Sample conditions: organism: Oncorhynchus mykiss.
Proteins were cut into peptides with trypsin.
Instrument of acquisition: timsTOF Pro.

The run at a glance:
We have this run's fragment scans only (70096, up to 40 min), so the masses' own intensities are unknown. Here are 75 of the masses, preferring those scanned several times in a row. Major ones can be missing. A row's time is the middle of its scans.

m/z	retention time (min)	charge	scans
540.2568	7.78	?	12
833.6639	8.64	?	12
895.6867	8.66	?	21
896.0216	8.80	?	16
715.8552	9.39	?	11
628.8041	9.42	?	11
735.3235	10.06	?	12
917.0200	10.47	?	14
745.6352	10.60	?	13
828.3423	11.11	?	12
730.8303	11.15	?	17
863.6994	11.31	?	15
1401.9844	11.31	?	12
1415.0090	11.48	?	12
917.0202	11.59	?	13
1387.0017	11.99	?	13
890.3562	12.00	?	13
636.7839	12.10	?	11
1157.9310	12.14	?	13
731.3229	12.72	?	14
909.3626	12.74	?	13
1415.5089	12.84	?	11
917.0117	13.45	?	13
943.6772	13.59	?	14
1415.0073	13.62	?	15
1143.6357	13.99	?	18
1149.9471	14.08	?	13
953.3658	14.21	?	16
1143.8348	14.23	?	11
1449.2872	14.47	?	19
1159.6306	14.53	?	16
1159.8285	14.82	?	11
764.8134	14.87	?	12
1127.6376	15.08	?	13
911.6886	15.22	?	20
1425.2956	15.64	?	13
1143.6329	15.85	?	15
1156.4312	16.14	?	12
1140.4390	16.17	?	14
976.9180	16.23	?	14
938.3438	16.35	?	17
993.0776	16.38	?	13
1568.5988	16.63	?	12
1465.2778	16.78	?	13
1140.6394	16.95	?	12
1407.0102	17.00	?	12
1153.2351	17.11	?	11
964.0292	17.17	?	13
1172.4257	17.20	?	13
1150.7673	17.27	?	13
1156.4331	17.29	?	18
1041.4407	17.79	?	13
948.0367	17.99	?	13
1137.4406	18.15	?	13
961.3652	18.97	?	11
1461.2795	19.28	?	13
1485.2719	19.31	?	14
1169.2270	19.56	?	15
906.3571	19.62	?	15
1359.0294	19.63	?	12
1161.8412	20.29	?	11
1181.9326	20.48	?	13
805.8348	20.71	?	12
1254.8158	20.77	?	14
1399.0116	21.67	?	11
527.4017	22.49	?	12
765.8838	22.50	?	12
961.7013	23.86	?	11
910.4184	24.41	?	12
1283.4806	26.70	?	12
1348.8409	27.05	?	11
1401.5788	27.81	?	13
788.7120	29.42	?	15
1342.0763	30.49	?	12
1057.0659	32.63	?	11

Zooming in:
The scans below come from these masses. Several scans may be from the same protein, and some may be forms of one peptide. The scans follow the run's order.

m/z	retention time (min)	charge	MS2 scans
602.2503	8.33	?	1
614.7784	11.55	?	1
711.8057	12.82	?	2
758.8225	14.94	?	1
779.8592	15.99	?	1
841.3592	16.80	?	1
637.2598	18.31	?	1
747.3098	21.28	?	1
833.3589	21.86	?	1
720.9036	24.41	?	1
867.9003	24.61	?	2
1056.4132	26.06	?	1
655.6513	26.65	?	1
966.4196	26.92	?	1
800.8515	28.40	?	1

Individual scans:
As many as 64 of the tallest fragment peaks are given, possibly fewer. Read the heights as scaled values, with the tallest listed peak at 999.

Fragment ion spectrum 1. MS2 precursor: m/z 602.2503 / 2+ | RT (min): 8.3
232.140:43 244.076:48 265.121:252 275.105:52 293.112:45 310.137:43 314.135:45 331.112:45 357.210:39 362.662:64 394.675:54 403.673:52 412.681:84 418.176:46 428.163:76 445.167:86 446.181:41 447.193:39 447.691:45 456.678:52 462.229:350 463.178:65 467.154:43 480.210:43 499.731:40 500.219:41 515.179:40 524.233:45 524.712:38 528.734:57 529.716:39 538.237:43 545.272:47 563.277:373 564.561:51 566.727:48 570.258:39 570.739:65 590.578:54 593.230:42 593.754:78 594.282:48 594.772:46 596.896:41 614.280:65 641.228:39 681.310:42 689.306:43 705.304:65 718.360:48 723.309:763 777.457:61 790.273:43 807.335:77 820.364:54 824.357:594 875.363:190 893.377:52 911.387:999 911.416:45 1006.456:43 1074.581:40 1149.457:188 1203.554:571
Potential peptides:
1. EYSTC[Carbamidomethyl]TTEGR | almost certain, 99%
Assigned peaks: [(232.140, "y_2"), (462.229, "y_4"), (563.277, "y_5"), (723.309, "y_6"), (824.357, "y_7"), (412.681, "y_7(2+)"), (911.387, "y_8"), (293.112, "b_2"), (641.228, "b_5"), (545.272, "y_5-H2O"), (705.304, "y_6-H2O"), (807.335, "y_7-NH3"), (403.673, "y_7-H2O(2+)"), (893.377, "y_8-H2O"), (447.193, "y_8-H2O(2+)"), (275.105, "b_2-H2O"), (463.178, "b_4-H2O"), (265.121, "a_2")]

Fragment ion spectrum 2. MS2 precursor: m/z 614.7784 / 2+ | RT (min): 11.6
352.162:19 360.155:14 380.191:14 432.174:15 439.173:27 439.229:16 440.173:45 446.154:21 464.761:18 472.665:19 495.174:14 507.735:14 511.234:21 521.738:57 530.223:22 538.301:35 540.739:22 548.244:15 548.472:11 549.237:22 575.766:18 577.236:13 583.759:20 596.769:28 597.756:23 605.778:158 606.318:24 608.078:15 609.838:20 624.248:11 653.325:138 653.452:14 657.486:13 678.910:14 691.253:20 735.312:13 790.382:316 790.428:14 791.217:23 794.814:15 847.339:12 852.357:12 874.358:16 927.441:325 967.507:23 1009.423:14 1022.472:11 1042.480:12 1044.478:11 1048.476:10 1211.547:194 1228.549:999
Potential peptides:
1. WDHHDVTYR | almost certain, 99%
Assigned peaks: [(439.229, "y_3"), (538.301, "y_4"), (653.325, "y_5"), (790.382, "y_6"), (927.441, "y_7"), (1042.480, "y_8"), (521.738, "y_8(2+)"), (439.173, "b_3"), (691.253, "b_5"), (605.778, "precursor-H2O(2+)"), (1228.549, "precursor"), (352.162, "HDV internal")]

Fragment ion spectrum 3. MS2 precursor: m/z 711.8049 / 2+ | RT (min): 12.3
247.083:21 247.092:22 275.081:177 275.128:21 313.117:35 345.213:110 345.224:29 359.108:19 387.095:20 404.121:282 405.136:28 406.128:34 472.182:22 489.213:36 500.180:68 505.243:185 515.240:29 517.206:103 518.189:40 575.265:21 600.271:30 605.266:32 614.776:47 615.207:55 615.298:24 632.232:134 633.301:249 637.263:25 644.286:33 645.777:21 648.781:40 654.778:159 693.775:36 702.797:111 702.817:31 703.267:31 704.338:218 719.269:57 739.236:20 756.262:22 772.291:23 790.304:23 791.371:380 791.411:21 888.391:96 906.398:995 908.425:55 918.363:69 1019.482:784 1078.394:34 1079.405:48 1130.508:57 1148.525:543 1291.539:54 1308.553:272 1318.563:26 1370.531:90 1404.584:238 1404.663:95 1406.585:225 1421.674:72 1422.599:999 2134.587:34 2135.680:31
Potential peptides:
1. NC[Carbamidomethyl]EIDSAQC[Carbamidomethyl]PTK | almost certain, 99%
Assigned peaks: [(345.213, "y_3"), (505.243, "y_4"), (633.301, "y_5"), (704.338, "y_6"), (791.371, "y_7"), (906.398, "y_8"), (1019.482, "y_9"), (1148.525, "y_10"), (1308.553, "y_11"), (654.778, "y_11(2+)"), (275.081, "b_2"), (404.121, "b_3"), (517.206, "b_4"), (632.232, "b_5"), (719.269, "b_6"), (790.304, "b_7"), (918.363, "b_8"), (1078.394, "b_9"), (615.298, "y_5-H2O"), (888.391, "y_8-H2O"), (1130.508, "y_10-H2O"), (1291.539, "y_11-NH3"), (645.777, "y_11-H2O(2+)"), (387.095, "b_3-NH3"), (500.180, "b_4-NH3"), (615.207, "b_5-NH3"), (772.291, "b_7-H2O"), (247.083, "a_2"), (489.213, "a_4"), (702.797, "precursor-H2O(2+)"), (1422.599, "precursor"), (518.189, "C[Carbamidomethyl]EID internal")]

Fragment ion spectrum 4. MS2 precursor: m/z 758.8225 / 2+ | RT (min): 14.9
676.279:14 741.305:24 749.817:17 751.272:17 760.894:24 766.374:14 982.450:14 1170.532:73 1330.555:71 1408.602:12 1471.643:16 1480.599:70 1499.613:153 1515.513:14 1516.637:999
Potential peptides:
1. WC[Carbamidomethyl]STTDNFDKDK | highly likely, 90%
Assigned peaks: [(766.374, "y_6"), (982.450, "y_8"), (1170.532, "y_10"), (1330.555, "y_11"), (751.272, "b_6"), (749.817, "precursor-H2O(2+)"), (1516.637, "precursor")]

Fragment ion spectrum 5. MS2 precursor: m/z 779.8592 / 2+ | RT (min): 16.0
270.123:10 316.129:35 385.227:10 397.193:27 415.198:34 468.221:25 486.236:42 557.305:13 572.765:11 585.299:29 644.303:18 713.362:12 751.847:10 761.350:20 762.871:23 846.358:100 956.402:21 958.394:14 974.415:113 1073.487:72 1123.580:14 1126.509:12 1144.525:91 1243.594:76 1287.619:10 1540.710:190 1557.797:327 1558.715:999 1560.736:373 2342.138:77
Potential peptides:
1. EWVAVQSDSGDHTK | almost certain, 99%
Assigned peaks: [(385.227, "y_3"), (644.303, "y_6"), (846.358, "y_8"), (974.415, "y_9"), (1073.487, "y_10"), (1144.525, "y_11"), (572.765, "y_11(2+)"), (1243.594, "y_12"), (316.129, "b_2"), (415.198, "b_3"), (486.236, "b_4"), (585.299, "b_5"), (713.362, "b_6"), (956.402, "y_9-H2O"), (1126.509, "y_11-H2O"), (397.193, "b_3-H2O"), (468.221, "b_4-H2O"), (557.305, "a_5"), (1558.715, "precursor")]

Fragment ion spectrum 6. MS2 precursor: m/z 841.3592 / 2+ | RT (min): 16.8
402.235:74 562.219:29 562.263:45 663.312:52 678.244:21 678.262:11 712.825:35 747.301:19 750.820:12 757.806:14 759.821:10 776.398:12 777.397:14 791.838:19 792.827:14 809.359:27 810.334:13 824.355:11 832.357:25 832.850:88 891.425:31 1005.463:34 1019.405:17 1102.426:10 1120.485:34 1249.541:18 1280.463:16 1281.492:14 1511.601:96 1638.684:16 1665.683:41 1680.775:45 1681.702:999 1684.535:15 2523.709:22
Potential peptides:
1. VADM[Oxidation]EDNDLTC[Carbamidomethyl]PSAK | almost certain, 99%
Assigned peaks: [(402.235, "y_4"), (562.263, "y_5"), (663.312, "y_6"), (776.398, "y_7"), (891.425, "y_8"), (1005.463, "y_9"), (1120.485, "y_10"), (1249.541, "y_11"), (1511.601, "y_13"), (562.219, "b_5"), (1019.405, "b_9"), (1280.463, "b_11"), (747.301, "y_13-H2O(2+)"), (1102.426, "b_10-H2O"), (809.359, "precursor-CH4SO(2+)"), (832.357, "precursor-H2O(2+)"), (832.850, "precursor-NH3(2+)"), (1681.702, "precursor")]

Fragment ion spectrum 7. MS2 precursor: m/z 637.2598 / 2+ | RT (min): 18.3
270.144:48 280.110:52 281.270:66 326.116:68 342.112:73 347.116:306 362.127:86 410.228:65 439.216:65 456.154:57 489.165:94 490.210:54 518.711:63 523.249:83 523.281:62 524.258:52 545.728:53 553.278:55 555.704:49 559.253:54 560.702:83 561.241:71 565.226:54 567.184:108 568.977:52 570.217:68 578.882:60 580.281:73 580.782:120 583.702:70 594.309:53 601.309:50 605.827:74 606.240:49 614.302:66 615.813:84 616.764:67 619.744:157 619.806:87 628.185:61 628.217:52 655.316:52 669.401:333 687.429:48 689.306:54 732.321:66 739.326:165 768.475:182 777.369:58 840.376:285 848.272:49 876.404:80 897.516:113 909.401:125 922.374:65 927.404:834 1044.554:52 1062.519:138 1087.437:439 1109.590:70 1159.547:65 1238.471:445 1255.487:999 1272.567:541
Against scan 4, the neutral mass is about 243.13 Da lighter. Moved by the same mass: that scan's y_6 to 523.249 (y_4 here), y_8 to 739.326 (y_6 here), y_10 to 927.404 (y_8 here), y_11 to 1087.437 (y_9 here).
Potential peptides:
1. WC[Carbamidomethyl]STTDNFDK | almost certain, 99%
Assigned peaks: [(523.249, "y_4"), (739.326, "y_6"), (840.376, "y_7"), (927.404, "y_8"), (1087.437, "y_9"), (347.116, "b_2"), (909.401, "y_8-H2O")]

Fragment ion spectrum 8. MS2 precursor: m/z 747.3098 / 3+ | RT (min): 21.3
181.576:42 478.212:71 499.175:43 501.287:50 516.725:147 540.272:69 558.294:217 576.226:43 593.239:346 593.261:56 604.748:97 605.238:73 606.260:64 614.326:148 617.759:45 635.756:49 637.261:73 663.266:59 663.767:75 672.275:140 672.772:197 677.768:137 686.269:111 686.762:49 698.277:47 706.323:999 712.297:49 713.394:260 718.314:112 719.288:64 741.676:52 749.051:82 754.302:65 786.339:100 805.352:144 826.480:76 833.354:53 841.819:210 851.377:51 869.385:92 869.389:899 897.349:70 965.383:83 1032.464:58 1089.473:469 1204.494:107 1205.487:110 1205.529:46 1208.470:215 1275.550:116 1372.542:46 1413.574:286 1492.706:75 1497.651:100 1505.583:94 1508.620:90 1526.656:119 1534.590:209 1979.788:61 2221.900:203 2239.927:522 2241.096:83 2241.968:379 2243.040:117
Potential peptides:
1. KDSVQC[Carbamidomethyl]SC[Carbamidomethyl]ADGYYLDTDDK | almost certain, 99%
Assigned peaks: [(478.212, "y_4"), (593.239, "y_5"), (706.323, "y_6"), (869.389, "y_7"), (1032.464, "y_8"), (516.725, "y_8(2+)"), (1089.473, "y_9"), (1204.494, "y_10"), (1275.550, "y_11"), (841.819, "y_14(2+)"), (637.261, "y_16(3+)"), (558.294, "b_5"), (718.314, "b_6"), (805.352, "b_7"), (965.383, "b_8"), (576.226, "b_10(2+)"), (1208.470, "b_11"), (604.748, "b_11(2+)"), (686.269, "b_12(2+)"), (1534.590, "b_13"), (851.377, "y_7-H2O"), (1505.583, "y_13-NH3"), (897.349, "y_15-NH3(2+)"), (1979.788, "y_17-NH3"), (540.272, "b_5-H2O"), (677.768, "b_12-NH3(2+)"), (1205.487, "y_10 isotope")]

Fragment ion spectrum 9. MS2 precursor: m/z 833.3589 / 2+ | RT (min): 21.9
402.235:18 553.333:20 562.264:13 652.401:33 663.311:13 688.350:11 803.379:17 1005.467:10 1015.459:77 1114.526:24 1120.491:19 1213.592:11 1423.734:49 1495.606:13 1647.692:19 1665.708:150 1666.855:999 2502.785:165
Compared with scan 6, the neutral mass is about 16.00 Da lighter. The peaks in common include that scan's y_4, y_5, y_6, y_9 and y_10. Shifted by that mass: that scan's y_13 to 1495.606.
Potential peptides:
1. VADMEDNDLTC[Carbamidomethyl]PSAK | highly likely, 90%
Assigned peaks: [(402.235, "y_4"), (562.264, "y_5"), (663.311, "y_6"), (1005.467, "y_9"), (1120.491, "y_10"), (1495.606, "y_13"), (1665.708, "precursor")]

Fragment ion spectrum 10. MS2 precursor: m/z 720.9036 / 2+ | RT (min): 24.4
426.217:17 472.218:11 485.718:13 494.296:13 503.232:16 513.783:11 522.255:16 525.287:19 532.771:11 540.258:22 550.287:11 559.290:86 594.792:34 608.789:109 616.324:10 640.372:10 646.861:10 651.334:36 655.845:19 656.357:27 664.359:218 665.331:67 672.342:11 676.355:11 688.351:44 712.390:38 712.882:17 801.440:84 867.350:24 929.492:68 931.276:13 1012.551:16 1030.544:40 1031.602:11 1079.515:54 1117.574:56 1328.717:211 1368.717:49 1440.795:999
Potential peptides:
1. IPLSTQLYVHNR | almost certain, 99%
Assigned peaks: [(426.217, "y_3"), (525.287, "y_4"), (688.351, "y_5"), (801.440, "y_6"), (929.492, "y_7"), (1030.544, "y_8"), (1117.574, "y_9"), (559.290, "y_9(2+)"), (664.359, "y_11(2+)"), (640.372, "b_6"), (550.287, "y_9-H2O(2+)"), (655.845, "y_11-NH3(2+)"), (494.296, "b_5-H2O"), (712.390, "precursor-NH3(2+)"), (1440.795, "precursor")]

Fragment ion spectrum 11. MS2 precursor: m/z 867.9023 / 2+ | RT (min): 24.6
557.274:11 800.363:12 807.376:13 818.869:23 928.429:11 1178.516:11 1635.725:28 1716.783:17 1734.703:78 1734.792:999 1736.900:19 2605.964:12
Potential peptides:
1. VPSC[Carbamidomethyl]LSYQGNQYYR | highly likely, 90%
Assigned peaks: [(800.363, "y_6"), (928.429, "y_7"), (1178.516, "y_9"), (1635.725, "y_13"), (557.274, "b_5"), (807.376, "b_7"), (1734.792, "precursor")]

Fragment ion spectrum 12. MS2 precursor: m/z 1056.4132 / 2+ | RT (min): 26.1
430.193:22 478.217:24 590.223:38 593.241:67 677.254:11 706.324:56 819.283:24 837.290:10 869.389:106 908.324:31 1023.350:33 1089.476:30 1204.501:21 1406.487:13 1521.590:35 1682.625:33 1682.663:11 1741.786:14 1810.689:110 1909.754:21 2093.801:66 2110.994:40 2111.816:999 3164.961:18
Relative to scan 8, this peptide measures about 128.10 Da lighter. The peaks in common include that scan's y_4, y_5, y_6, y_7, y_9 and y_10. Moved by the same mass: that scan's b_5 to 430.193 (b_4 here), b_6 to 590.223 (b_5 here), b_7 to 677.254 (b_6 here), b_8 to 837.290 (b_7 here), b_13 to 1406.487 (b_12 here).
Potential peptides:
1. DSVQC[Carbamidomethyl]SC[Carbamidomethyl]ADGYYLDTDDK | almost certain, 99%
Assigned peaks: [(478.217, "y_4"), (593.241, "y_5"), (706.324, "y_6"), (869.389, "y_7"), (1089.476, "y_9"), (1204.501, "y_10"), (1682.625, "y_14"), (1810.689, "y_15"), (1909.754, "y_16"), (430.193, "b_4"), (590.223, "b_5"), (677.254, "b_6"), (837.290, "b_7"), (908.324, "b_8"), (1023.350, "b_9"), (1406.487, "b_12"), (2111.816, "precursor")]

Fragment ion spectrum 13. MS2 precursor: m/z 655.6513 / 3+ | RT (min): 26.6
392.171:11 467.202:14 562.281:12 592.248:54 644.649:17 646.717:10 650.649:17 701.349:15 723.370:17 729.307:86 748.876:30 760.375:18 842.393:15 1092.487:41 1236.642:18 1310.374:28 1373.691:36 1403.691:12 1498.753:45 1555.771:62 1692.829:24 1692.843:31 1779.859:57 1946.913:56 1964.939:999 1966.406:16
Potential peptides:
1. GQSHGPPVLSYLHAEGC[Carbamidomethyl]R | almost certain, 99%
Assigned peaks: [(392.171, "y_3"), (592.248, "y_5"), (729.307, "y_6"), (842.393, "y_7"), (1092.487, "y_9"), (701.349, "y_12(2+)"), (1498.753, "y_13"), (1555.771, "y_14"), (1692.829, "y_15"), (1779.859, "y_16"), (467.202, "b_5"), (760.375, "b_8"), (562.281, "b_11(2+)"), (1236.642, "b_12"), (1373.691, "b_13"), (1964.939, "precursor")]

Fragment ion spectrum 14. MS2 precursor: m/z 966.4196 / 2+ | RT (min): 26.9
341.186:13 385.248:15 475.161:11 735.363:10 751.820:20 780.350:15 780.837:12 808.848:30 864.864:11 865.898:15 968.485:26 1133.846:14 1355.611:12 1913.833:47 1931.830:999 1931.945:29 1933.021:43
Potential peptides:
1. DSIGGFTC[Carbamidomethyl]SC[Carbamidomethyl]TELYHGK | highly likely, 90%
Assigned peaks: [(751.820, "y_12(2+)"), (780.350, "y_13(2+)"), (808.848, "y_14(2+)"), (864.864, "b_15(2+)"), (1931.830, "precursor")]

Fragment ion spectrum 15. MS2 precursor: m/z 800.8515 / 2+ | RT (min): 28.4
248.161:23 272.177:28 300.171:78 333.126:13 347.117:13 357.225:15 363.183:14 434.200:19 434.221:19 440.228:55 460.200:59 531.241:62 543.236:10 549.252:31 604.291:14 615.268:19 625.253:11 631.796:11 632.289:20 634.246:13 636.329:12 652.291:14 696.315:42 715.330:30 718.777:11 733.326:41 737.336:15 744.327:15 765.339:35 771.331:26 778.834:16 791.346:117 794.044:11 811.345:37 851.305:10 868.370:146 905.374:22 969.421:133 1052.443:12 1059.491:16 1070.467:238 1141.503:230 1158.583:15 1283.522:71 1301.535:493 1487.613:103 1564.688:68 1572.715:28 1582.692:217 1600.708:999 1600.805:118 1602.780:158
Potential peptides:
1. LWC[Carbamidomethyl]ATTGDFDADTK | almost certain, 99%
Assigned peaks: [(248.161, "y_2"), (363.183, "y_3"), (434.221, "y_4"), (549.252, "y_5"), (696.315, "y_6"), (811.345, "y_7"), (868.370, "y_8"), (969.421, "y_9"), (1070.467, "y_10"), (1141.503, "y_11"), (1301.535, "y_12"), (1487.613, "y_13"), (300.171, "b_2"), (460.200, "b_3"), (531.241, "b_4"), (632.289, "b_5"), (733.326, "b_6"), (905.374, "b_8"), (1052.443, "b_9"), (1283.522, "y_12-H2O"), (715.330, "b_6-H2O"), (272.177, "a_2"), (604.291, "a_5"), (347.117, "WC[Carbamidomethyl] internal")]

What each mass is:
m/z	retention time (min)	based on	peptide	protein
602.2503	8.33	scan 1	EYSTC[Carbamidomethyl]TTEGR	Matrix metalloproteinase-9 (A0A8C7PBU9)
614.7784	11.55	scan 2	WDHHDVTYR	Matrix metalloproteinase-9 (A0A8C7PBU9)
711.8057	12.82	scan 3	NC[Carbamidomethyl]EIDSAQC[Carbamidomethyl]PTK	coagulation factor Xa (A0A8C7P590)
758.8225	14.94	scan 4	WC[Carbamidomethyl]STTDNFDKDK	Matrix metalloproteinase-9 (A0A8C7PBU9)
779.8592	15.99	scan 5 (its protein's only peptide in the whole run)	EWVAVQSDSGDHTK	Peptidase M20 dimerisation domain-containing protein (A0A8C7LW56) (rests on one peptide)
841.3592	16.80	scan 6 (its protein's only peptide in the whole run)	VADM[Oxidation]EDNDLTC[Carbamidomethyl]PSAK	Scaffold attachment factor B2 (A0A060VY22) (rests on one peptide)
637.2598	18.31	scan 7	WC[Carbamidomethyl]STTDNFDK	Matrix metalloproteinase-9 (A0A8C7PBU9)
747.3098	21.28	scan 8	KDSVQC[Carbamidomethyl]SC[Carbamidomethyl]ADGYYLDTDDK	coagulation factor Xa (A0A8C7P590)
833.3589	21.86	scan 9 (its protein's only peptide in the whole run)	VADMEDNDLTC[Carbamidomethyl]PSAK	Scaffold attachment factor B2 (A0A060VY22) (rests on one peptide)
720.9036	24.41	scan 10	IPLSTQLYVHNR	coagulation factor Xa (A0A8C7P590)
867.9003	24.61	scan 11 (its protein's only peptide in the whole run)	VPSC[Carbamidomethyl]LSYQGNQYYR	Alpha-2-macroglobulin-like (A0A8K9WQN4) (rests on one peptide)
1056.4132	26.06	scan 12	DSVQC[Carbamidomethyl]SC[Carbamidomethyl]ADGYYLDTDDK	coagulation factor Xa (A0A8C7P590)
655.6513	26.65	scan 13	GQSHGPPVLSYLHAEGC[Carbamidomethyl]R	coagulation factor Xa (A0A8C7P590)
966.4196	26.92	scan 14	DSIGGFTC[Carbamidomethyl]SC[Carbamidomethyl]TELYHGK	coagulation factor Xa (A0A8C7P590)
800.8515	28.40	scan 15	LWC[Carbamidomethyl]ATTGDFDADTK	Matrix metalloproteinase-9 (A0A8C7PBU9)

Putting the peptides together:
- Scans 1, 2, 4, 7 and 15: 5 peptides of Matrix metalloproteinase-9 (LOC110492670, A0A8C7PBU9, Oncorhynchus mykiss). These scans cover residues 121-129, 245-254, 318-329 and 375-388 of its 689 residues.
- Scans 3, 8, 10, 12, 13 and 14: 6 peptides of coagulation factor Xa (LOC110527204, A0A8C7P590, Oncorhynchus mykiss). These scans cover residues 141-159, 571-599, 713-724 and 781-798 of its 912 residues.